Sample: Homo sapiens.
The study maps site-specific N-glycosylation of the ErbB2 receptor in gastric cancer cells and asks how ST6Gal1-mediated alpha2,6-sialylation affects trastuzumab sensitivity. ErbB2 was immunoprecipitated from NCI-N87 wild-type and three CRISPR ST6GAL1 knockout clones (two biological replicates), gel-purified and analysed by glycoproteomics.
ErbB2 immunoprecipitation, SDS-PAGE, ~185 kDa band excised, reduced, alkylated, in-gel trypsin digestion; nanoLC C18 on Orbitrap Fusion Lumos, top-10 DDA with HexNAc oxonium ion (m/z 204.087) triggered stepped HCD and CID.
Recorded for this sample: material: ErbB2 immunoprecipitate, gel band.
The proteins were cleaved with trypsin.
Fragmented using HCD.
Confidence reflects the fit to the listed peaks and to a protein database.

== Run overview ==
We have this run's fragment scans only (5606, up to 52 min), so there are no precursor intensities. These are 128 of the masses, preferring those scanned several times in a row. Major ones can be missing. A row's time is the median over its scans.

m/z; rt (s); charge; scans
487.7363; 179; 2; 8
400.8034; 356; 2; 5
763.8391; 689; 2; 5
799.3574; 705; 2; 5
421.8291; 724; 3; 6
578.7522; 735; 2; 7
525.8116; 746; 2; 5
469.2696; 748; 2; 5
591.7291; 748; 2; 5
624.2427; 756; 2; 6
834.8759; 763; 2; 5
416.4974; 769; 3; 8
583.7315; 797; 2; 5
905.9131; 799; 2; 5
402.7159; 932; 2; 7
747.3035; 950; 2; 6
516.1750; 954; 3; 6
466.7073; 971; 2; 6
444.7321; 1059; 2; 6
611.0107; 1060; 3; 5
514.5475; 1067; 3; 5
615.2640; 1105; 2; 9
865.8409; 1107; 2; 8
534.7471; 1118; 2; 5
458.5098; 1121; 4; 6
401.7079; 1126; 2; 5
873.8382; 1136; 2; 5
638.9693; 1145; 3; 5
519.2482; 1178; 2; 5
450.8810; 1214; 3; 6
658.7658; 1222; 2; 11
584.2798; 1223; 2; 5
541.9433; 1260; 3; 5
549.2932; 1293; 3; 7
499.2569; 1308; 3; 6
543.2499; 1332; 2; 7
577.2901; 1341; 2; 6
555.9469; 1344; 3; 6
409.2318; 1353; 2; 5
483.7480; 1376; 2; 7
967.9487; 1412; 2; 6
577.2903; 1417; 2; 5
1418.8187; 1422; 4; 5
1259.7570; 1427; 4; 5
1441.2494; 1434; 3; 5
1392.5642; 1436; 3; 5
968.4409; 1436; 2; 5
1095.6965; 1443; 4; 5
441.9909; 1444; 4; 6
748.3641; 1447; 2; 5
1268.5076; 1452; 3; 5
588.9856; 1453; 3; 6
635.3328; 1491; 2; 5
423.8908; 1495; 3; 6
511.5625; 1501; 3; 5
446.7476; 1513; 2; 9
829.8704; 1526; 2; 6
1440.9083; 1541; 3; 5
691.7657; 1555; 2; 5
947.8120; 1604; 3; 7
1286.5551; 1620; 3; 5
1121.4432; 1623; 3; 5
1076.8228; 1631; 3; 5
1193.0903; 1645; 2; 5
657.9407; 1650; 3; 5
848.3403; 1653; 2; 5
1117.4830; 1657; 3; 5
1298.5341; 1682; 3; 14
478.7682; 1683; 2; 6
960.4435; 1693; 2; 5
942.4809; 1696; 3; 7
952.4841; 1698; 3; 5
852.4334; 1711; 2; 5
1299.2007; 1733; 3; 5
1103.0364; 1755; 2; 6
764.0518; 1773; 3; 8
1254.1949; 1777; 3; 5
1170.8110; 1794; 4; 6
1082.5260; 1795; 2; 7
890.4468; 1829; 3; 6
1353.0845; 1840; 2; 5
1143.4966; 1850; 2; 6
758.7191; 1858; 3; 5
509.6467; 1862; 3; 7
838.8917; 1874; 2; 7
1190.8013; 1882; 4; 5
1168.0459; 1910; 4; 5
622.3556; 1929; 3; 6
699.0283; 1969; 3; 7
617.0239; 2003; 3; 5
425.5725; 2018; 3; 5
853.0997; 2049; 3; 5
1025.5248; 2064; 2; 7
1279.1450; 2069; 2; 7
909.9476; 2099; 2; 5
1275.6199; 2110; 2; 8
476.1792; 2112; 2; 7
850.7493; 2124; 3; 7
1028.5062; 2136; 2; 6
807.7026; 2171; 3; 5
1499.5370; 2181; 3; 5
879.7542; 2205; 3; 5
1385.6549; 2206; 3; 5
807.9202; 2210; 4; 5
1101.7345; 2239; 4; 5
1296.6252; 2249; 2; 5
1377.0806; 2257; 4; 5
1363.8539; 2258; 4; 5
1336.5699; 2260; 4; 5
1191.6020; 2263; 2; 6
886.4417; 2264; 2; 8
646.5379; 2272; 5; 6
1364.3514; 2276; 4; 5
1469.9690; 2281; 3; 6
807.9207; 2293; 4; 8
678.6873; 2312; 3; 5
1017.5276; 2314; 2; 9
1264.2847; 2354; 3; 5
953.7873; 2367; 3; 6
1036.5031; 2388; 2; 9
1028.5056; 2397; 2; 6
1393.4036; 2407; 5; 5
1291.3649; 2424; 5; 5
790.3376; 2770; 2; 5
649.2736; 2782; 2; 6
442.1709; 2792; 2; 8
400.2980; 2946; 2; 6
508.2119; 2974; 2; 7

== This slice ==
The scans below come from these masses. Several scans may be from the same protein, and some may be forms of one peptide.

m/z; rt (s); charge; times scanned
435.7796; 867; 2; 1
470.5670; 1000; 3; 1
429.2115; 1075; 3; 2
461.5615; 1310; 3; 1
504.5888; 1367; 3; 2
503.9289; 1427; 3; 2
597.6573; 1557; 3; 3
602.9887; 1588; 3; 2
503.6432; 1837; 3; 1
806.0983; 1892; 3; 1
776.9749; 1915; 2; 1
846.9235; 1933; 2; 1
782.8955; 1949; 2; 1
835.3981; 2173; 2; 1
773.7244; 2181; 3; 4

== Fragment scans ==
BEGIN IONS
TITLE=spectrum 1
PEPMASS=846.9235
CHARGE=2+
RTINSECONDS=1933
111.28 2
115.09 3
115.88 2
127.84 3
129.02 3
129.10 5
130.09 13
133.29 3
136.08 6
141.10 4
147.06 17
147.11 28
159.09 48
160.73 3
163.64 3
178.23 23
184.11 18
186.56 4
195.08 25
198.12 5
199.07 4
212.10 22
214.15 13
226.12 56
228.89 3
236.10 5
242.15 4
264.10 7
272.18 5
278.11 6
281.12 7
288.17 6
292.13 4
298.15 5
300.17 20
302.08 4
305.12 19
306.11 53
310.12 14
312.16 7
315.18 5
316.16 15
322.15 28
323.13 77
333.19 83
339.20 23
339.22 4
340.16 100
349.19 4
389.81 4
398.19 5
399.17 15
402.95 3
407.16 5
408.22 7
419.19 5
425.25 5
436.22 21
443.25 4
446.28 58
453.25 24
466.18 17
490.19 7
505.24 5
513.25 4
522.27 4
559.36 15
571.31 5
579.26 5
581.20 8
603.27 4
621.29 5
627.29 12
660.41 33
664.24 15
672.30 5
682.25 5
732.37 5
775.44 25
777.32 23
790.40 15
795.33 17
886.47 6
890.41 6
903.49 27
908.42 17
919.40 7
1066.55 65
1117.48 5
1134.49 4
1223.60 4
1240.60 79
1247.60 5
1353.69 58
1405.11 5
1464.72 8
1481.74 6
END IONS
Suggested sequence: NPQLC(pam)YQDTILWK
Estimated confidence: fairly high
Alternative assignments: none
Protein: Receptor tyrosine-protein kinase erbB-2 (ERBB2, P04626)
Fragment ions: 129.10 y1-H2O | 130.09 y1-NH3 | 136.08 imm Y | 147.11 y1 | 159.09 imm W | 184.11 a2 | 195.08 b2-NH3 | 198.12 internal PQ-CO | 212.10 b2 | 214.15 internal QL-CO | 226.12 internal PQ | 242.15 internal QL | 272.18 internal LW-CO | 292.13 internal YQ | 300.17 internal LW | 315.18 y2-H2O | 316.16 y2-NH3 | 322.15 b3-H2O | 323.13 b3-NH3 | 333.19 y2 | 339.20 internal PQL | 340.16 b3 | 407.16 internal YQD | 425.25 a4 | 436.22 b4-NH3 | 443.25 internal DTIL | 446.28 y3 | 453.25 b4 | 466.18 internal C(pam)YQ | 513.25 internal PQLC(pam) | 559.36 y4 | 579.26 internal QLC(pam)Y | 581.20 internal C(pam)YQD | 627.29 b5 | 660.41 y5 | 732.37 y11-H2O 2+ | 775.44 y6 | 886.47 y7-NH3 | 903.49 y7 | 1066.55 y8 | 1134.49 b9 | 1240.60 y9 | 1353.69 y10 | 1464.72 y11-NH3 | 1481.74 y11

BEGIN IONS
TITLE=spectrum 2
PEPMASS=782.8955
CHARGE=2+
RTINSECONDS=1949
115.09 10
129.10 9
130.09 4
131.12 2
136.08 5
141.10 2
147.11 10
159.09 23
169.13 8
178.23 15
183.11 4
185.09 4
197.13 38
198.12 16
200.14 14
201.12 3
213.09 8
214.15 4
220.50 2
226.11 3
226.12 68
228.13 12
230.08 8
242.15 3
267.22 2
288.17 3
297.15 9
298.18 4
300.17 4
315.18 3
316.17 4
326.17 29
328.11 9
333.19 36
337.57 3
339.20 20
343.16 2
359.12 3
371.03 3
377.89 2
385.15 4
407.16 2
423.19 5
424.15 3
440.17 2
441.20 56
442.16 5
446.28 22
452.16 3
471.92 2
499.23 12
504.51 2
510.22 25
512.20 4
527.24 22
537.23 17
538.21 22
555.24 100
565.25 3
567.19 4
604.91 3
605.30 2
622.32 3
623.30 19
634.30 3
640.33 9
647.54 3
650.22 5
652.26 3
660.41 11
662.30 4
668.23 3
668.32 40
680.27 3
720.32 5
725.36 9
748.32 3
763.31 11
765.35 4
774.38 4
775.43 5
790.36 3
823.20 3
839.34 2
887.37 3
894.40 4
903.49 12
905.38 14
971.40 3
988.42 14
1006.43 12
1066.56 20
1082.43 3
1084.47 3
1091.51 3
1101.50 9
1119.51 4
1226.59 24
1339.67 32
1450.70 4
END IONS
Against scan 1, the neutral mass is about 128.06 Da lighter. The peaks in common include that scan's y1, y2, y3, y5, y6, y7 and y8. Shifted by that mass: scan 1's b5 to 499.23 (b4 here), b9 to 1006.43 (b8 here).
Suggested sequence: PQLC(cam)YQDTILWK
Estimated confidence: high
Alternative assignments: none
Protein: Receptor tyrosine-protein kinase erbB-2 (ERBB2, P04626)
Fragment ions: 129.10 y1-H2O | 130.09 y1-NH3 | 136.08 imm Y | 147.11 y1 | 159.09 imm W | 198.12 a2 | 226.12 b2 | 315.18 y2-H2O | 316.17 y2-NH3 | 333.19 y2 | 339.20 b3 | 407.16 internal YQD | 446.28 y3 | 452.16 internal C(cam)YQ | 499.23 b4 | 565.25 internal QLC(cam)Y | 567.19 internal C(cam)YQD | 634.30 a5 | 660.41 y5 | 662.30 b5 | 725.36 y11-H2O 2+ | 774.38 precursor-NH3 2+ | 775.43 y6 | 790.36 b6 | 887.37 b7-H2O | 903.49 y7 | 905.38 b7 | 988.42 b8-H2O | 1006.43 b8 | 1066.56 y8 | 1091.51 a9 | 1101.50 b9-H2O | 1119.51 b9 | 1226.59 y9 | 1339.67 y10 | 1450.70 y11-NH3

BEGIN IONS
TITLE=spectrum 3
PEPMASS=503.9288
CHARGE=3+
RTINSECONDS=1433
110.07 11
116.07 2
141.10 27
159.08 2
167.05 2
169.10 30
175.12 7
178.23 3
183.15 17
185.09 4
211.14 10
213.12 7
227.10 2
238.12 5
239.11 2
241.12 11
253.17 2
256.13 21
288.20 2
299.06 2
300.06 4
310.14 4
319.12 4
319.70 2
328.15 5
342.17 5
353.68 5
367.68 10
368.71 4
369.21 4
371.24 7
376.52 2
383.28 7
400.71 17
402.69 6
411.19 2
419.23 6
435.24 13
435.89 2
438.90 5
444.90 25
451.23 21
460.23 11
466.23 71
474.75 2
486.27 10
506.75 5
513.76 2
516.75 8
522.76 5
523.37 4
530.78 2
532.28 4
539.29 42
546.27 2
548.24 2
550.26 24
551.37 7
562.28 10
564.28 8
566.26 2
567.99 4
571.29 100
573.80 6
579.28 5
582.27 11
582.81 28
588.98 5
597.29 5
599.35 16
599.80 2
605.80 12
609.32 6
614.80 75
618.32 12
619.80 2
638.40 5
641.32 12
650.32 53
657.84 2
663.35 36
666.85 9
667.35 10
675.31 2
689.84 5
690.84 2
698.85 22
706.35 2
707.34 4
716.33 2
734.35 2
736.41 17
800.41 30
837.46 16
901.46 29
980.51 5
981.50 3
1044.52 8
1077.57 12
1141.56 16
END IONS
Suggested sequence: LPASPE(me)THLDM(ox)LR
Estimated confidence: fairly high
Alternative assignments: none
Protein: Receptor tyrosine-protein kinase erbB-2 (ERBB2, P04626)
Fragment ions: 110.07 imm H | 141.10 internal PA-CO | 159.08 internal AS | 169.10 internal PA | 175.12 y1 | 183.15 a2 | 185.09 internal SP | 211.14 b2 | 213.12 internal PE(me)-CO | 238.12 internal PAS-H2O | 239.11 internal TH | 241.12 internal PE(me) | 256.13 internal PAS | 288.20 y2 | 310.14 internal SPE(me)-H2O | 328.15 internal SPE(me) | 342.17 internal PE(me)T | 368.71 y6-CH4SO 2+ | 369.21 b4 | 371.24 y3-CH4SO | 400.71 y6 2+ | 419.23 y7-CH4SO 2+ | 435.24 y3 | 451.23 y7 2+ | 466.23 y12 3+ | 486.27 y4-CH4SO | 513.76 y8-H2O 2+ | 522.76 y8 2+ | 539.29 y9-CH4SO 2+ | 550.26 y4 | 562.28 y9-H2O 2+ | 571.29 y9 2+ | 582.81 y10-CH4SO 2+ | 597.29 internal PASPE(me)T | 599.35 y5-CH4SO | 605.80 y10-H2O 2+ | 609.32 b6 | 614.80 y10 2+ | 618.32 y11-CH4SO 2+ | 641.32 y11-H2O 2+ | 650.32 y11 2+ | 663.35 y5 | 666.85 y12-CH4SO 2+ | 667.35 y12-CH4SO 2+ iso1 | 689.84 y12-H2O 2+ | 698.85 y12 2+ | 707.34 internal PE(me)THLD | 736.41 y6-CH4SO | 800.41 y6 | 837.46 y7-CH4SO | 901.46 y7 | 980.51 y8-CH4SO | 1044.52 y8 | 1077.57 y9-CH4SO | 1141.56 y9

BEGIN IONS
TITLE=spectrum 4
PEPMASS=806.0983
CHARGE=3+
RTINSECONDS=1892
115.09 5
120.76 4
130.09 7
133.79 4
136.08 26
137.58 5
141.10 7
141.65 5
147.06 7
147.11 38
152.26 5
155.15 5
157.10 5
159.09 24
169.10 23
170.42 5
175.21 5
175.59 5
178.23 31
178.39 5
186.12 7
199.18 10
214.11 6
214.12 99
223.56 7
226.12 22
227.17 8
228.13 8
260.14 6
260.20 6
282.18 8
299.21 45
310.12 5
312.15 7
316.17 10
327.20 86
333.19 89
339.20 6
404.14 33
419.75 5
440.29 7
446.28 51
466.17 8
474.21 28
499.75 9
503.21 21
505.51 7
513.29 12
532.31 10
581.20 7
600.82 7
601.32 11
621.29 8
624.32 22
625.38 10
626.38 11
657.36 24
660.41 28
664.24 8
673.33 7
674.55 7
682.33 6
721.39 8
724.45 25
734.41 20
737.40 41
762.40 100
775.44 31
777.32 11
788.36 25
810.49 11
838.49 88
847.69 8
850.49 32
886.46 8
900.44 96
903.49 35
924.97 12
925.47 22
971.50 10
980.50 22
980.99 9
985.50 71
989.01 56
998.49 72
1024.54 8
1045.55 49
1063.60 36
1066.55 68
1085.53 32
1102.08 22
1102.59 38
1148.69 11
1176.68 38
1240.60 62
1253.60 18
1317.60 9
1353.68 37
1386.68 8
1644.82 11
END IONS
Compared with scan 1, the neutral mass is about 723.44 Da heavier. The peaks in common include scan 1's y2, y3, y5, y6, y7, y8, y9 and y10. Moved by the same mass: that scan's b3 to 1063.60 (b10 here), b4 to 1176.68 (b11 here).
Suggested sequence: GGVLIQRNPQLC(pam)YQDTILWK
Estimated confidence: fairly high
Alternative assignments: none
Protein: Receptor tyrosine-protein kinase erbB-2 (ERBB2, P04626)
Fragment ions: 130.09 y1-NH3 | 136.08 imm Y | 147.11 y1 | 157.10 internal GV | 159.09 imm W | 186.12 a3 | 199.18 internal LI-CO | 214.12 b3 | 226.12 internal PQ | 227.17 internal LI | 299.21 a4 | 316.17 y2-NH3 | 327.20 b4 | 333.19 y2 | 339.20 internal PQL | 419.75 b8 2+ | 440.29 b5 | 446.28 y3 | 466.17 internal C(pam)YQ | 532.31 b10 2+ | 581.20 internal C(pam)YQD | 660.41 y5 | 724.45 b7 | 775.44 y6 | 810.49 a8 | 838.49 b8 | 886.46 y7-NH3 | 903.49 y7 | 924.97 y14 2+ | 925.47 y14 2+ iso1 | 980.50 y15-NH3 2+ | 989.01 y15 2+ | 1045.55 y16 2+ | 1063.60 b10 | 1066.55 y8 | 1102.08 y17 2+ | 1102.59 y17 2+ iso1 | 1148.69 a11 | 1176.68 b11 | 1240.60 y9 | 1353.68 y10

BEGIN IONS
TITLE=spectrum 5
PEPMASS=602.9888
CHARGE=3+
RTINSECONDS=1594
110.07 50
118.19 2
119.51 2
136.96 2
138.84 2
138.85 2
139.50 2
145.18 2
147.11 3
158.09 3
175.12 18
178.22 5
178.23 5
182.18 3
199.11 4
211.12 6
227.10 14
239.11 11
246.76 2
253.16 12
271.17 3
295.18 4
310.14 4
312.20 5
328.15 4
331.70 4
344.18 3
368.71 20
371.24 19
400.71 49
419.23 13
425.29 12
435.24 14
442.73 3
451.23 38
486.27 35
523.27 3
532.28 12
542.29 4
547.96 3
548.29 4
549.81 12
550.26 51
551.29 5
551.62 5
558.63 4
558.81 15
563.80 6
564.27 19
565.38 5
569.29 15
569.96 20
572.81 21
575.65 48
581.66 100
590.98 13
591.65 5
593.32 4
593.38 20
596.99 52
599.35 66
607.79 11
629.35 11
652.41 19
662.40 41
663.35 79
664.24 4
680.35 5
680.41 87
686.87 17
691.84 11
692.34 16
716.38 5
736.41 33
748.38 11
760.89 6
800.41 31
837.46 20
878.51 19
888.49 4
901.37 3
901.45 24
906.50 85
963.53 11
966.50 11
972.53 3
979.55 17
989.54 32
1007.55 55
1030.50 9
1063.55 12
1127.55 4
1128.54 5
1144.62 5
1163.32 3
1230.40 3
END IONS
Against scan 3, this peptide measures about 297.18 Da heavier. Recurring here: scan 3's y1, y3, y4, y5, y6, y6 2+, y7 and y7 2+. Moved by the same mass: scan 3's b6 to 906.50 (b8 here).
Suggested sequence: (ac)-LRLPASPETHLDM(ox)LR
Estimated confidence: medium
Alternative assignments: none
Protein: Receptor tyrosine-protein kinase erbB-2 (ERBB2, P04626), if the peptide is right
Fragment ions: 110.07 imm H | 158.09 y1-NH3 | 175.12 y1 | 199.11 internal PE-CO | 211.12 internal TH-CO | 227.10 internal PE | 239.11 internal TH | 271.17 y2-NH3 | 295.18 b2-NH3 | 310.14 internal PET-H2O | 312.20 b2 | 328.15 internal PET | 331.70 b6-H2O 2+ | 368.71 y6-CH4SO 2+ | 371.24 y3-CH4SO | 400.71 y6 2+ | 419.23 y7-CH4SO 2+ | 425.29 b3 | 435.24 y3 | 451.23 y7 2+ | 486.27 y4-CH4SO | 550.26 y4 | 551.29 y14 3+ | 551.62 y14 3+ iso1 | 563.80 b10-H2O 2+ | 565.38 a5 | 572.81 b10 2+ | 581.66 precursor-CH4SO 3+ | 593.38 b5 | 596.99 precursor-H2O 3+ | 599.35 y5-CH4SO | 607.79 y10 2+ | 629.35 b11 2+ | 652.41 a6 | 662.40 b6-H2O | 663.35 y5 | 680.41 b6 | 686.87 b12 2+ | 691.84 y12 2+ | 692.34 y12 2+ iso1 | 716.38 y13-CH4SO 2+ | 736.41 y6-CH4SO | 748.38 y13 2+ | 800.41 y6 | 837.46 y7-CH4SO | 878.51 a8 | 888.49 b8-H2O | 901.45 y7 | 906.50 b8 | 966.50 y8-CH4SO | 979.55 a9 | 989.54 b9-H2O | 1007.55 b9 | 1030.50 y8 | 1063.55 y9-CH4SO | 1127.55 y9

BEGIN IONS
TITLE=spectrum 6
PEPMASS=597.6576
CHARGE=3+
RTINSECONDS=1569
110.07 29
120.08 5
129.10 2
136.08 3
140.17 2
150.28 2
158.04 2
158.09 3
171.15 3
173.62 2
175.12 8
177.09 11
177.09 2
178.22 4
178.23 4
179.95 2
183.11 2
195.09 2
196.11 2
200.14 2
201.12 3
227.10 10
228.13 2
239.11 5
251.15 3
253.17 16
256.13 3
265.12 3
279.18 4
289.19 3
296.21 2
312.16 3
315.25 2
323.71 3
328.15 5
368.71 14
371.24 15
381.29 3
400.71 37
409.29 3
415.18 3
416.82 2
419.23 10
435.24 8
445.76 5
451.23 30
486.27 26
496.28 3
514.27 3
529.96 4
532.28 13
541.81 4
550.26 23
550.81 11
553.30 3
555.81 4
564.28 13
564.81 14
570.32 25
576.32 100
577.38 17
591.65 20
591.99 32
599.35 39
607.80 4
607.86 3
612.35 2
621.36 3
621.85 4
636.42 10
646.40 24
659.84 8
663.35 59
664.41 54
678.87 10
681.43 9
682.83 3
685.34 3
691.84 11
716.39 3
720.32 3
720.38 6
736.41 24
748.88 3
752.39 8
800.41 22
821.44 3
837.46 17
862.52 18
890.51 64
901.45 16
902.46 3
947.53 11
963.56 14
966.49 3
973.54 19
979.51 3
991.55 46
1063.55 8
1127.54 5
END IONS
Against scan 3, the neutral mass is about 281.19 Da heavier. Recurring here: that scan's y1, y3, y4, y5, y6, y6 2+, y7 and y7 2+. Moved by the same mass: scan 3's b6 to 890.51 (b8 here).
Suggested sequence: (+26)-LRLPASPETHLDM(ox)LR
Estimated confidence: medium
Alternative assignments: none
Protein: Receptor tyrosine-protein kinase erbB-2 (ERBB2, P04626), if the peptide is right
Fragment ions: 110.07 imm H | 158.09 y1-NH3 | 175.12 y1 | 227.10 internal PE | 239.11 internal TH | 251.15 internal HL | 256.13 internal PAS | 279.18 b2-NH3 | 289.19 b5 2+ | 296.21 b2 | 323.71 b6-H2O 2+ | 328.15 internal PET | 368.71 y6-CH4SO 2+ | 371.24 y3-CH4SO | 381.29 a3 | 400.71 y6 2+ | 409.29 b3 | 415.18 internal SPET | 419.23 y7-CH4SO 2+ | 435.24 y3 | 445.76 b8 2+ | 451.23 y7 2+ | 486.27 y4-CH4SO | 496.28 b9 2+ | 532.28 y9-CH4SO 2+ | 550.26 y4 | 555.81 b10-H2O 2+ | 564.28 y9 2+ | 564.81 b10 2+ | 576.32 precursor-CH4SO 3+ | 577.38 b5 | 591.65 precursor-H2O 3+ | 591.99 precursor-H2O 3+ iso1 | 599.35 y5-CH4SO | 607.80 y10 2+ | 612.35 b11-H2O 2+ | 621.36 b11 2+ | 621.85 b11 2+ iso1 | 636.42 a6 | 646.40 b6-H2O | 659.84 y12-CH4SO 2+ | 663.35 y5 | 664.41 b6 | 678.87 b12 2+ | 682.83 y12-H2O 2+ | 691.84 y12 2+ | 736.41 y6-CH4SO | 752.39 b13 2+ | 800.41 y6 | 837.46 y7-CH4SO | 862.52 a8 | 890.51 b8 | 901.45 y7 | 963.56 a9 | 966.49 y8-CH4SO | 973.54 b9-H2O | 991.55 b9 | 1063.55 y9-CH4SO | 1127.54 y9

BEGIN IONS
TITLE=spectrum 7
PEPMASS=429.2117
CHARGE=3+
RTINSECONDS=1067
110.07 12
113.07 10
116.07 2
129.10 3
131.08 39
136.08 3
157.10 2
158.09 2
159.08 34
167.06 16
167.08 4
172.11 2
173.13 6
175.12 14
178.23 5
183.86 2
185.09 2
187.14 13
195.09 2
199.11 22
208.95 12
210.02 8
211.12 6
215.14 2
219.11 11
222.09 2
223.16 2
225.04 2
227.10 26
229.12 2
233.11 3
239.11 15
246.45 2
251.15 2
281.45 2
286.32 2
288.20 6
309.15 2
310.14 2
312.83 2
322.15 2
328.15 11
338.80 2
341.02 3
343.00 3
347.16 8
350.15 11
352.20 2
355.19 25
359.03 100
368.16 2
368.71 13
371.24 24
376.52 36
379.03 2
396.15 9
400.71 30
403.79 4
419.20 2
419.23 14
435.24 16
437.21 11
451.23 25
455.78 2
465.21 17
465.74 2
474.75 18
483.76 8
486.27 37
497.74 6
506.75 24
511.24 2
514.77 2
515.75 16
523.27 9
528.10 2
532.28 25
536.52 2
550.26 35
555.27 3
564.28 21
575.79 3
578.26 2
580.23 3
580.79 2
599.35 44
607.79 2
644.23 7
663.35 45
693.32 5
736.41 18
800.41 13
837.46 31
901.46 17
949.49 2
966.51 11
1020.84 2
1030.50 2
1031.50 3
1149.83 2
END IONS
Against scan 3, the neutral mass is about 224.15 Da lighter. Recurring here: that scan's y2, y3, y4, y5, y6, y6 2+, y7 and y7 2+.
Suggested sequence: ASPETHLDM(ox)LR
Estimated confidence: high
Alternative assignments: none
Protein: Receptor tyrosine-protein kinase erbB-2 (ERBB2, P04626)
Fragment ions: 110.07 imm H | 131.08 a2 | 158.09 y1-NH3 | 159.08 b2 | 175.12 y1 | 288.20 y2 | 310.14 internal PET-H2O | 328.15 internal PET | 350.15 internal ETH-H2O | 352.20 internal THL | 368.16 internal ETH | 368.71 y6-CH4SO 2+ | 371.24 y3-CH4SO | 376.52 y9 3+ | 400.71 y6 2+ | 419.23 y7-CH4SO 2+ | 435.24 y3 | 451.23 y7 2+ | 465.21 internal PETH | 483.76 y8-CH4SO 2+ | 486.27 y4-CH4SO | 506.75 y8-H2O 2+ | 515.75 y8 2+ | 532.28 y9-CH4SO 2+ | 550.26 y4 | 555.27 y9-H2O 2+ | 564.28 y9 2+ | 575.79 y10-CH4SO 2+ | 599.35 y5-CH4SO | 607.79 y10 2+ | 663.35 y5 | 693.32 internal PETHLD | 736.41 y6-CH4SO | 800.41 y6 | 837.46 y7-CH4SO | 901.46 y7 | 1030.50 y8 | 1031.50 y8 iso1

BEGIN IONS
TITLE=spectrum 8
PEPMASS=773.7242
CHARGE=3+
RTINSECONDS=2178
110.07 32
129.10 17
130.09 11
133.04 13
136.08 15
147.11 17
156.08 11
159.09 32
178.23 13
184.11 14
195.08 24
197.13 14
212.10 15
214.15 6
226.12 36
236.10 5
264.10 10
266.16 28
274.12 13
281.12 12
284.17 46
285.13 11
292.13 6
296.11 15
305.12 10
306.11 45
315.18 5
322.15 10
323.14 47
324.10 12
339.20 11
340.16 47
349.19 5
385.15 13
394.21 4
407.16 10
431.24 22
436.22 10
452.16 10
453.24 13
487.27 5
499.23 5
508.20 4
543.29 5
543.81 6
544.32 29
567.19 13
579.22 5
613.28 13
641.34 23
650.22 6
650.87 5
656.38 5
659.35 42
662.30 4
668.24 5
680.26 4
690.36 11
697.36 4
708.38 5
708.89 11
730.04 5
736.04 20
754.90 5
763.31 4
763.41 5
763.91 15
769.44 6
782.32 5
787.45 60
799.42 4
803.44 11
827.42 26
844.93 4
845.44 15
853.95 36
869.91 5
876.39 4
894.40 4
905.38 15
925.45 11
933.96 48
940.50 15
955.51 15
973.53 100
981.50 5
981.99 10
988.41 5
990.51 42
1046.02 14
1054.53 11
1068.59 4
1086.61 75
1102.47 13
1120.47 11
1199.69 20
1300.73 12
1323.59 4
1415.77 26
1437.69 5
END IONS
Against scan 1, the neutral mass is about 626.32 Da heavier. Recurring here: that scan's b2, b3, b4 and y1.
Suggested sequence: NPQLC(cam)YQDTILWKDIFHK
Estimated confidence: high
Alternative assignments: none
Protein: Receptor tyrosine-protein kinase erbB-2 (ERBB2, P04626)
Fragment ions: 110.07 imm H | 129.10 y1-H2O | 130.09 y1-NH3 | 133.04 imm C(cam) | 136.08 imm Y | 147.11 y1 | 159.09 imm W | 184.11 a2 | 195.08 b2-NH3 | 212.10 b2 | 226.12 internal PQ | 266.16 y2-H2O | 274.12 internal LC(cam) | 284.17 y2 | 285.13 internal FH | 292.13 internal YQ | 296.11 internal C(cam)Y-CO | 315.18 internal WK | 322.15 b3-H2O | 323.14 b3-NH3 | 324.10 internal C(cam)Y | 339.20 internal PQL | 340.16 b3 | 407.16 internal YQD | 431.24 y3 | 436.22 b4-NH3 | 452.16 internal C(cam)YQ | 453.24 b4 | 487.27 y7 2+ | 499.23 internal PQLC(cam) | 508.20 internal YQDT | 543.29 internal LWKD | 543.81 y8 2+ | 544.32 y4 | 567.19 internal C(cam)YQD | 613.28 b5 | 641.34 y5-H2O | 650.87 y10 2+ | 659.35 y5 | 662.30 internal PQLC(cam)Y | 708.38 y11 2+ | 763.41 y12-H2O 2+ | 763.91 y12-NH3 2+ | 769.44 y6-H2O | 787.45 y6 | 844.93 y13-H2O 2+ | 845.44 y13-NH3 2+ | 853.95 y13 2+ | 925.45 y14-NH3 2+ | 933.96 y14 2+ | 955.51 y7-H2O | 973.53 y7 | 981.50 y15-H2O 2+ | 981.99 y15-NH3 2+ | 990.51 y15 2+ | 1046.02 y16-NH3 2+ | 1054.53 y16 2+ | 1068.59 y8-H2O | 1086.61 y8 | 1102.47 b9-H2O | 1120.47 b9 | 1199.69 y9 | 1300.73 y10 | 1415.77 y11

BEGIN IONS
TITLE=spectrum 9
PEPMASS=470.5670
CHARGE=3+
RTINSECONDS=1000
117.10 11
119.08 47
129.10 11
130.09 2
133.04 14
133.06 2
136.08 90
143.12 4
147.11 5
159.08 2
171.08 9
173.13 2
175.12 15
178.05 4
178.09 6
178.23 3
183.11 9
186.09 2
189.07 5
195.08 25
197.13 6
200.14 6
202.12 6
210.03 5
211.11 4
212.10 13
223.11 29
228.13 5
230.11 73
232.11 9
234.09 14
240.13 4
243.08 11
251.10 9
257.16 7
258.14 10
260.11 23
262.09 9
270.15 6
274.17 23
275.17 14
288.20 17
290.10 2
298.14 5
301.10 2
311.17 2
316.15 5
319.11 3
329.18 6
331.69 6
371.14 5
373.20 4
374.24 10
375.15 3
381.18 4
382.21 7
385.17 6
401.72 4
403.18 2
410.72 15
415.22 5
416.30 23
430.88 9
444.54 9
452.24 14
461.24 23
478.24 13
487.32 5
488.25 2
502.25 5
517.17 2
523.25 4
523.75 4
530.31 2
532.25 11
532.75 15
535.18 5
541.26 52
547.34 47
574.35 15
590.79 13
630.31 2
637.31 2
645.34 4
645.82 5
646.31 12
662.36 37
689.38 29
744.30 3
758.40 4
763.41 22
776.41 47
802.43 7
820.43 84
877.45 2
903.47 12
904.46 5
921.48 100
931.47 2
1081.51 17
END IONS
Suggested sequence: TQVC(cam)TGTDMKLR
Estimated confidence: high
Alternative assignments: none
Protein: Receptor tyrosine-protein kinase erbB-2 (ERBB2, P04626)
Fragment ions: 133.04 imm C(cam) | 159.08 internal TG | 175.12 y1 | 200.14 y3-NH3 2+ | 202.12 a2 | 212.10 b2-H2O | 228.13 internal QV | 230.11 b2 | 232.11 internal VC(cam)-CO | 234.09 internal C(cam)T-CO | 260.11 internal VC(cam) | 262.09 internal C(cam)T | 274.17 y4 2+ | 288.20 y2 | 301.10 internal C(cam)TG-H2O | 311.17 b3-H2O | 319.11 internal C(cam)TG | 329.18 b3 | 331.69 y5 2+ | 373.20 y6-H2O 2+ | 375.15 internal TGTD | 382.21 y6 2+ | 401.72 y7-H2O 2+ | 410.72 y7 2+ | 416.30 y3 | 452.24 y8-H2O 2+ | 461.24 y8 2+ | 488.25 internal DMKL | 530.31 y4-NH3 | 532.25 y9-H2O 2+ | 532.75 y9-NH3 2+ | 541.26 y9 2+ | 547.34 y4 | 590.79 y10 2+ | 645.34 y5-NH3 | 645.82 y11-H2O 2+ | 646.31 y11-NH3 2+ | 662.36 y5 | 763.41 y6 | 802.43 y7-H2O | 820.43 y7 | 903.47 y8-H2O | 921.48 y8 | 1081.51 y9

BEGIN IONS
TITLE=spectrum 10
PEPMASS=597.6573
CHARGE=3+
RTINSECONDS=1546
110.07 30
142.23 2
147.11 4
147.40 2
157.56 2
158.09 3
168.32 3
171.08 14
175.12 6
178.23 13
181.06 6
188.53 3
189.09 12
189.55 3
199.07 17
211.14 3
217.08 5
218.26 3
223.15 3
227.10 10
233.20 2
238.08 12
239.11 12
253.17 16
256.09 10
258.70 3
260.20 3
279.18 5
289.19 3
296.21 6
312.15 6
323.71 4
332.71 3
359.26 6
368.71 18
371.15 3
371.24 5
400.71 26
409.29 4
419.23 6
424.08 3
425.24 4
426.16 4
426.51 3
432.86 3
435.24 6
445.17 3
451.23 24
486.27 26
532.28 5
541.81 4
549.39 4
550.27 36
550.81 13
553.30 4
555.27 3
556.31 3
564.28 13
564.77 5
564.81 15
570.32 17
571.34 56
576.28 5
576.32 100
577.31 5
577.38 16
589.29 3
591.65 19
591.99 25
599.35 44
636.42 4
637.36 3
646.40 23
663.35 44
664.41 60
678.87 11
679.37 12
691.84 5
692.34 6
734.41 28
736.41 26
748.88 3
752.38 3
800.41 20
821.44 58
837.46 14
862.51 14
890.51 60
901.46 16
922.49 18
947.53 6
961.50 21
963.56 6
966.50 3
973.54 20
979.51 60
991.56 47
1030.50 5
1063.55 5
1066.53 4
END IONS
Compared with scan 7, this peptide measures about 505.34 Da heavier. The peaks in common include that scan's y4, y5, y6, y6 2+, y7, y7 2+, y8 and y9 2+. Shifted by that mass: that scan's b2 to 664.41 (b6 here).
Suggested sequence: (+26)-LRLPASPETHLDM(ox)LR
Estimated confidence: medium
Alternative assignments: none
Protein: Receptor tyrosine-protein kinase erbB-2 (ERBB2, P04626), if the peptide is right
Fragment ions: 110.07 imm H | 158.09 y1-NH3 | 175.12 y1 | 211.14 internal LP | 227.10 internal PE | 239.11 internal TH | 279.18 b2-NH3 | 289.19 b5 2+ | 296.21 b2 | 323.71 b6-H2O 2+ | 332.71 b6 2+ | 368.71 y6-CH4SO 2+ | 371.24 y3-CH4SO | 400.71 y6 2+ | 409.29 b3 | 419.23 y7-CH4SO 2+ | 435.24 y3 | 451.23 y7 2+ | 486.27 y4-CH4SO | 532.28 y9-CH4SO 2+ | 549.39 a5 | 550.27 y4 | 555.27 y9-H2O 2+ | 564.28 y9 2+ | 564.81 b10 2+ | 576.32 precursor-CH4SO 3+ | 577.38 b5 | 591.65 precursor-H2O 3+ | 591.99 precursor-NH3 3+ | 599.35 y5-CH4SO | 636.42 a6 | 646.40 b6-H2O | 663.35 y5 | 664.41 b6 | 678.87 b12 2+ | 679.37 b12 2+ iso1 | 691.84 y12 2+ | 692.34 y12 2+ iso1 | 736.41 y6-CH4SO | 752.38 b13 2+ | 800.41 y6 | 837.46 y7-CH4SO | 862.51 a8 | 890.51 b8 | 901.46 y7 | 963.56 a9 | 966.50 y8-CH4SO | 973.54 b9-H2O | 991.56 b9 | 1030.50 y8 | 1063.55 y9-CH4SO

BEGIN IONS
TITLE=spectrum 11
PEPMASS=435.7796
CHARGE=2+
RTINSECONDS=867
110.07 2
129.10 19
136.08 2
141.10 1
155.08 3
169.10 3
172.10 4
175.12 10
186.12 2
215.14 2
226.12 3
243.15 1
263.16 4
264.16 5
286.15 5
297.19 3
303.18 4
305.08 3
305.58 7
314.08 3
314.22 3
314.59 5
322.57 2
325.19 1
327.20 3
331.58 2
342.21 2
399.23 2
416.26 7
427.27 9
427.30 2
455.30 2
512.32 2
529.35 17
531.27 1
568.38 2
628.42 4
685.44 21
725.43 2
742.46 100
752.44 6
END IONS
Suggested sequence: KGGVLIQR
Estimated confidence: high
Alternative assignments: none
Protein: Receptor tyrosine-protein kinase erbB-2 (ERBB2, P04626)
Fragment ions: 169.10 b2-NH3 | 175.12 y1 | 186.12 b2 | 226.12 b3-NH3 | 243.15 b3 | 286.15 y2-NH3 | 303.18 y2 | 314.22 a4 | 325.19 b4-NH3 | 327.20 internal GGVL | 342.21 b4 | 399.23 y3-NH3 | 416.26 y3 | 427.27 precursor-NH3 2+ | 427.30 a5 | 455.30 b5 | 512.32 y4-NH3 | 529.35 y4 | 568.38 b6 | 628.42 y5 | 685.44 y6 | 725.43 y7-NH3 | 742.46 y7

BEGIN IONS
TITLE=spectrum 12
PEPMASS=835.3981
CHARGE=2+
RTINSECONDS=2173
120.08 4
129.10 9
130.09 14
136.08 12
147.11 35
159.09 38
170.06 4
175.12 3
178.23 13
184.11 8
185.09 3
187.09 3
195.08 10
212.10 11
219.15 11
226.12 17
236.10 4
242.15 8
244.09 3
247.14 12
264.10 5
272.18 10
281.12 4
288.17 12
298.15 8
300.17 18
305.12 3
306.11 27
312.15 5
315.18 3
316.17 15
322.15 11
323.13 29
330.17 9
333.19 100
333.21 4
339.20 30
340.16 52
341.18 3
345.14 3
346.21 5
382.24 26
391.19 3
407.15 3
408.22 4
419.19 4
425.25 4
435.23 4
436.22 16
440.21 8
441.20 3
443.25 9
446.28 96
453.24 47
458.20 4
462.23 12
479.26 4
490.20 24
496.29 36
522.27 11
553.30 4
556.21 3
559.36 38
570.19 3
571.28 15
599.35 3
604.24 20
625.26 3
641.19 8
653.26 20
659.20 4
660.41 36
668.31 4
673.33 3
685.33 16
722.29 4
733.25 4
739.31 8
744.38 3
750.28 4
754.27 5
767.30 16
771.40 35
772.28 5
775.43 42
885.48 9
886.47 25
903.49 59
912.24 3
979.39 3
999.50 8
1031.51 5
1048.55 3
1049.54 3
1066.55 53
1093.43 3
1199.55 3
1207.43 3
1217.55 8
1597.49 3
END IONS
Relative to scan 1, this peptide measures about 23.05 Da lighter. Shared peaks include that scan's y1, y2, y3, y4, y5, y6, y7 and y8. Shifted by that mass: that scan's b5 to 604.24, y9 to 1217.55.
Suggested sequence: NPQLC(triox)YQDTILWK
Estimated confidence: fairly high
Alternative assignments: none
Protein: Receptor tyrosine-protein kinase erbB-2 (ERBB2, P04626)
Fragment ions: 129.10 y1-H2O | 130.09 y1-NH3 | 136.08 imm Y | 147.11 y1 | 159.09 imm W | 184.11 a2 | 195.08 b2-NH3 | 212.10 b2 | 226.12 internal PQ | 242.15 internal QL | 244.09 internal QD | 272.18 internal LW-CO | 300.17 internal LW | 312.15 internal DTI-H2O | 315.18 y2-H2O | 316.17 y2-NH3 | 322.15 b3-H2O | 323.13 b3-NH3 | 330.17 internal DTI | 333.19 y2 | 339.20 internal PQL | 340.16 b3 | 345.14 internal QDT | 407.15 internal YQD | 425.25 a4 | 435.23 b4-H2O | 436.22 b4-NH3 | 443.25 y7-H2O 2+ | 446.28 y3 | 453.24 b4 | 490.20 internal PQLC(triox) | 559.36 y4 | 604.24 b5 | 653.26 internal PQLC(triox)Y | 660.41 y5 | 739.31 a6 | 750.28 b6-NH3 | 767.30 b6 | 775.43 y6 | 885.48 y7-H2O | 886.47 y7-NH3 | 903.49 y7 | 1048.55 y8-H2O | 1049.54 y8-NH3 | 1066.55 y8 | 1093.43 b9-H2O | 1199.55 y9-H2O | 1217.55 y9

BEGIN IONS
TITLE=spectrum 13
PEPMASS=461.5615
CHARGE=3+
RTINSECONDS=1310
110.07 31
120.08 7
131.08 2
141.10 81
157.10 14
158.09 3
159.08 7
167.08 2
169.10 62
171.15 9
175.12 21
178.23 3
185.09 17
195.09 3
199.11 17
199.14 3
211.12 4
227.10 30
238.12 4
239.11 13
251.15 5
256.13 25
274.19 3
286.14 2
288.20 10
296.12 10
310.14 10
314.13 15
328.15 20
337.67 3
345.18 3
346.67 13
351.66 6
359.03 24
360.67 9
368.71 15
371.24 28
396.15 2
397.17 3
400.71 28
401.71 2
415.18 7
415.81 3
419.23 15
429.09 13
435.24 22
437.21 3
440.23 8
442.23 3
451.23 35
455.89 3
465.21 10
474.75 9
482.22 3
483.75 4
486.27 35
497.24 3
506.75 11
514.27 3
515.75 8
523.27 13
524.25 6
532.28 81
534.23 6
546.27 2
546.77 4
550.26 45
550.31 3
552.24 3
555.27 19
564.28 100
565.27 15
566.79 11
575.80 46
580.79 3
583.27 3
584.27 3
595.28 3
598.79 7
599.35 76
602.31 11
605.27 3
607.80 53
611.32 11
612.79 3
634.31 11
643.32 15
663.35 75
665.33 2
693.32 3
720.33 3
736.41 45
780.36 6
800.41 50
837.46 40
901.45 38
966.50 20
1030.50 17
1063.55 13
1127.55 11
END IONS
Compared with scan 7, the neutral mass is about 97.05 Da heavier. Recurring here: scan 7's y6, y6 2+, y7, y7 2+, y8, y8 2+, y9 2+ and y10 2+. Shifted by that mass: scan 7's b2 to 256.13 (b3 here).
Suggested sequence: PASPETHLDM(ox)LR
Estimated confidence: high
Alternative assignments: none
Protein: Receptor tyrosine-protein kinase erbB-2 (ERBB2, P04626)
Fragment ions: 110.07 imm H | 131.08 internal AS-CO | 141.10 a2 | 157.10 internal SP-CO | 158.09 y1-NH3 | 159.08 internal AS | 167.08 internal SP-H2O | 169.10 b2 | 175.12 y1 | 185.09 internal SP | 199.11 internal PE-CO | 211.12 internal TH-CO | 227.10 internal PE | 238.12 b3-H2O | 239.11 internal TH | 251.15 internal HL | 256.13 b3 | 288.20 y2 | 296.12 internal SPE-H2O | 310.14 internal PET-H2O | 314.13 internal SPE | 328.15 internal PET | 351.66 b7-H2O 2+ | 360.67 b7 2+ | 368.71 y6-CH4SO 2+ | 371.24 y3-CH4SO | 400.71 y6 2+ | 415.18 internal SPET | 419.23 y7-CH4SO 2+ | 435.24 y3 | 440.23 precursor-CH4SO 3+ | 442.23 y7-H2O 2+ | 451.23 y7 2+ | 455.89 precursor-NH3 3+ | 465.21 internal PETH | 482.22 b5 | 483.75 y8-CH4SO 2+ | 486.27 y4-CH4SO | 506.75 y8-H2O 2+ | 515.75 y8 2+ | 532.28 y9-CH4SO 2+ | 550.26 y4 | 555.27 y9-H2O 2+ | 564.28 y9 2+ | 565.27 b6-H2O | 575.80 y10-CH4SO 2+ | 583.27 b6 | 598.79 y10-H2O 2+ | 599.35 y5-CH4SO | 607.80 y10 2+ | 611.32 y11-CH4SO 2+ | 634.31 y11-H2O 2+ | 643.32 y11 2+ | 663.35 y5 | 693.32 internal PETHLD | 720.33 b7 | 736.41 y6-CH4SO | 800.41 y6 | 837.46 y7-CH4SO | 901.45 y7 | 966.50 y8-CH4SO | 1030.50 y8 | 1063.55 y9-CH4SO | 1127.55 y9

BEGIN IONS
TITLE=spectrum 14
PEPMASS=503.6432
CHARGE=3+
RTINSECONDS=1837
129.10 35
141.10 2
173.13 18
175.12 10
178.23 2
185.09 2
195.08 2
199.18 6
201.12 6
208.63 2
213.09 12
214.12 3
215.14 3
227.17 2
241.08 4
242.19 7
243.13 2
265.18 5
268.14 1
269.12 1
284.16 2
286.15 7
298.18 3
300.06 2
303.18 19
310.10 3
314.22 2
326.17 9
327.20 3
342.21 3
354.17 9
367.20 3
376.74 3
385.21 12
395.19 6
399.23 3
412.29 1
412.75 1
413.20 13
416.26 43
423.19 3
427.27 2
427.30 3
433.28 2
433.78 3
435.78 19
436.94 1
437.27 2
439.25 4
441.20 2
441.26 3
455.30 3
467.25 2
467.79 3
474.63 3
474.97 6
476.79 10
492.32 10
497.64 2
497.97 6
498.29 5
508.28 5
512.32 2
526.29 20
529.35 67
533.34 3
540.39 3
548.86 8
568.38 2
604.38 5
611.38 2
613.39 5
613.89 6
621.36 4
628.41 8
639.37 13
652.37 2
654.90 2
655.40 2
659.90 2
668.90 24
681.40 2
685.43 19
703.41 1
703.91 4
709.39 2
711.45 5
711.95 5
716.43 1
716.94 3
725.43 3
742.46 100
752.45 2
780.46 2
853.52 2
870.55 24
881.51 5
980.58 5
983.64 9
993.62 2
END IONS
Relative to scan 11, this peptide measures about 638.36 Da heavier. Shared peaks include scan 11's y1, y2, y3, y4, y5, y6 and y7. Moved by the same mass: scan 11's b3 to 881.51 (b9 here), b4 to 980.58 (b10 here).
Suggested sequence: SLT(-h2o)EILKGGVLIQR
Estimated confidence: low
Alternative assignments: SLTE(-h2o)ILKGGVLIQR [very low]
Protein: Receptor tyrosine-protein kinase erbB-2 (ERBB2, P04626)
Fragment ions, assuming the first: 173.13 a2 | 175.12 y1 | 185.09 internal T(-h2o)E-CO | 195.08 internal T(-h2o)E-H2O | 199.18 internal IL-CO | 201.12 b2 | 208.63 y3 2+ | 213.09 internal T(-h2o)E | 214.12 internal GGV | 215.14 internal EI-CO | 227.17 internal IL | 242.19 internal LK | 243.13 internal EI | 265.18 y4 2+ | 284.16 b3 | 286.15 y2-NH3 | 303.18 y2 | 326.17 internal LT(-h2o)E | 327.20 internal GGVL | 342.21 internal KGGV | 385.21 a4 | 395.19 b4-H2O | 399.23 y3-NH3 | 412.29 internal ILKG | 412.75 b8 2+ | 413.20 b4 | 416.26 y3 | 427.27 y8-NH3 2+ | 435.78 y8 2+ | 436.94 y12 3+ | 437.27 y12 3+ iso1 | 439.25 internal LT(-h2o)EI | 441.26 b9 2+ | 474.63 y13 3+ | 492.32 y9 2+ | 497.64 precursor-H2O 3+ | 498.29 a5 | 508.28 b5-H2O | 512.32 y4-NH3 | 526.29 b5 | 529.35 y4 | 548.86 y10 2+ | 604.38 y11-H2O 2+ | 611.38 a6 | 613.39 y11 2+ | 613.89 y11 2+ iso1 | 621.36 b6-H2O | 628.41 y5 | 639.37 b6 | 654.90 y12 2+ | 655.40 y12 2+ iso1 | 685.43 y6 | 711.45 y13 2+ | 711.95 y13 2+ iso1 | 725.43 y7-NH3 | 742.46 y7 | 853.52 y8-NH3 | 870.55 y8 | 881.51 b9 | 980.58 b10 | 983.64 y9

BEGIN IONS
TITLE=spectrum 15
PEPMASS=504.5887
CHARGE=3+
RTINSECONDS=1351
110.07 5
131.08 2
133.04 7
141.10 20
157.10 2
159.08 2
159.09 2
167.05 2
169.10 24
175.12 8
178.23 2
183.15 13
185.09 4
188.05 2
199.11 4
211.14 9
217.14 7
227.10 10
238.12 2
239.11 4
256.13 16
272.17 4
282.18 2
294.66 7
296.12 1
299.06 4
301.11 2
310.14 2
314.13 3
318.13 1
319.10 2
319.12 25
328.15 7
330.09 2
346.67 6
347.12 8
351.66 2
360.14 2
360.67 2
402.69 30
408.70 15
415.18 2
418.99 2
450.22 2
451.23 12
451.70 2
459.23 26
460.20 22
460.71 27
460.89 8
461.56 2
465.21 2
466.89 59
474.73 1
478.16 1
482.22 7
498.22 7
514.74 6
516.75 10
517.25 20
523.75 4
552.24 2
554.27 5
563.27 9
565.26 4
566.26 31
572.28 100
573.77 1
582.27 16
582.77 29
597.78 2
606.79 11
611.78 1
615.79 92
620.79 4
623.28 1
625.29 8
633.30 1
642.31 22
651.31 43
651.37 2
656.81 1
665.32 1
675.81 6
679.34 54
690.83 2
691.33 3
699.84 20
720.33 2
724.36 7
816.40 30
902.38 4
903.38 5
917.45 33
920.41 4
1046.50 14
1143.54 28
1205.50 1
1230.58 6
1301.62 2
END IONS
Compared with scan 3, the neutral mass is about 1.98 Da heavier. Shared peaks include scan 3's b2 and y1. Shifted by that mass, divided by the ion's charge: scan 3's y8 to 1046.50, y8 2+ to 523.75, y9 to 1143.54, y9 2+ to 572.28, y10 2+ to 615.79.
Suggested sequence: LPASPETHLDM(diox)LR
Estimated confidence: fairly high
Alternative assignments: none
Protein: Receptor tyrosine-protein kinase erbB-2 (ERBB2, P04626)
Fragment ions: 110.07 imm H | 131.08 internal AS-CO | 141.10 internal PA-CO | 157.10 internal SP-CO | 159.08 internal AS | 169.10 internal PA | 175.12 y1 | 183.15 a2 | 185.09 internal SP | 199.11 internal PE-CO | 211.14 b2 | 227.10 internal PE | 238.12 internal PAS-H2O | 239.11 internal TH | 256.13 internal PAS | 282.18 b3 | 296.12 internal SPE-H2O | 310.14 internal PET-H2O | 314.13 internal SPE | 328.15 internal PET | 408.70 y6 2+ | 415.18 internal SPET | 450.22 y7-H2O 2+ | 451.23 y3 | 459.23 y7 2+ | 465.21 internal PETH | 466.89 y12 3+ | 482.22 internal PASPE | 514.74 y8-H2O 2+ | 523.75 y8 2+ | 563.27 y9-H2O 2+ | 566.26 y4 | 572.28 y9 2+ | 606.79 y10-H2O 2+ | 615.79 y10 2+ | 642.31 y11-H2O 2+ | 651.31 y11 2+ | 679.34 y5 | 690.83 y12-H2O 2+ | 691.33 y12-H2O 2+ iso1 | 699.84 y12 2+ | 816.40 y6 | 917.45 y7 | 1046.50 y8 | 1143.54 y9 | 1230.58 y10 | 1301.62 y11

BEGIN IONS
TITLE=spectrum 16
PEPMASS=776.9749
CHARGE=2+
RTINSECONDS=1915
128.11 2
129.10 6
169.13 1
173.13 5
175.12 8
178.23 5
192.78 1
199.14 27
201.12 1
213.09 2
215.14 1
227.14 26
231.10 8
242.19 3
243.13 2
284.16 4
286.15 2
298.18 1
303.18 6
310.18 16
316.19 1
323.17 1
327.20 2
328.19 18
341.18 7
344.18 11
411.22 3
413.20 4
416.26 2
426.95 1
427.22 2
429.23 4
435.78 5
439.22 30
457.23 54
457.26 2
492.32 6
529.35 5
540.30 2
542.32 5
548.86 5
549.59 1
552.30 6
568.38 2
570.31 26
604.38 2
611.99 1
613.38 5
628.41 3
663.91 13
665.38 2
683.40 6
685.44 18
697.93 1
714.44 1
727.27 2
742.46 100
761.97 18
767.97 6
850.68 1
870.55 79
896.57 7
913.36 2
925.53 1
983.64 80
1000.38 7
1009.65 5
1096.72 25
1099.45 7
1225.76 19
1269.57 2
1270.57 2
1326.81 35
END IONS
Compared with scan 11, this peptide measures about 682.39 Da heavier. The peaks in common include that scan's y1, y2, y3, y4, y5, y6 and y7. Shifted by that mass: scan 11's b3 to 925.53 (b9 here).
Suggested sequence: (+26)-SLTEILKGGVLIQR
Estimated confidence: fairly high
Alternative assignments: none
Protein: Receptor tyrosine-protein kinase erbB-2 (ERBB2, P04626)
Fragment ions: 175.12 y1 | 199.14 a2 | 213.09 internal TE-H2O | 215.14 internal LT | 227.14 b2 | 231.10 internal TE | 242.19 internal LK | 243.13 internal EI | 286.15 y2-NH3 | 303.18 y2 | 310.18 b3-H2O | 327.20 internal GGVL | 328.19 b3 | 344.18 internal LTE | 416.26 y3 | 429.23 a4 | 435.78 y8 2+ | 439.22 b4-H2O | 457.23 b4 | 457.26 internal LTEI | 492.32 y9 2+ | 529.35 y4 | 542.32 a5 | 548.86 y10 2+ | 552.30 b5-H2O | 570.31 b5 | 604.38 y11-H2O 2+ | 613.38 y11 2+ | 628.41 y5 | 663.91 y12 2+ | 665.38 b6-H2O | 683.40 b6 | 685.44 y6 | 742.46 y7 | 767.97 precursor-H2O 2+ | 870.55 y8 | 925.53 b9 | 983.64 y9 | 1096.72 y10 | 1225.76 y11 | 1326.81 y12

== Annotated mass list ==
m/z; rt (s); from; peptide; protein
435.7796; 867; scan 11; KGGVLIQR; ERBB2
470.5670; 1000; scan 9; TQVC(cam)TGTDMKLR; ERBB2
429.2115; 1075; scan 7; ASPETHLDM(ox)LR; ERBB2
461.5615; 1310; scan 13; PASPETHLDM(ox)LR; ERBB2
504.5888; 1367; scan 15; LPASPETHLDM(diox)LR; ERBB2
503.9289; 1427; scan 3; LPASPE(me)THLDM(ox)LR; ERBB2
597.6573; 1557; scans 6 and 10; (+26)-LRLPASPETHLDM(ox)LR (uncertain); ERBB2, if the peptide is right
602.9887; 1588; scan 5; (ac)-LRLPASPETHLDM(ox)LR (uncertain); ERBB2, if the peptide is right
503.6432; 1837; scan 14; SLT(-h2o)EILKGGVLIQR (site uncertain); ERBB2
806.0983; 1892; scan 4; GGVLIQRNPQLC(pam)YQDTILWK; ERBB2
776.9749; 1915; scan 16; (+26)-SLTEILKGGVLIQR; ERBB2
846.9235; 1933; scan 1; NPQLC(pam)YQDTILWK; ERBB2
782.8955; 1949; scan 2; PQLC(cam)YQDTILWK; ERBB2
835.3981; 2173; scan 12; NPQLC(triox)YQDTILWK; ERBB2
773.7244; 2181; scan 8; NPQLC(cam)YQDTILWKDIFHK; ERBB2

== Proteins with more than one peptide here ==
- Scans 1, 2, 3, 4, 7, 8, 9, 11, 12, 13, 14, 15 and 16: 10 peptides of Receptor tyrosine-protein kinase erbB-2 (ERBB2, P04626). These scans cover residues 23-47 and 144-175 of its 1255 residues. Scans 5, 6 and 10 may belong here too.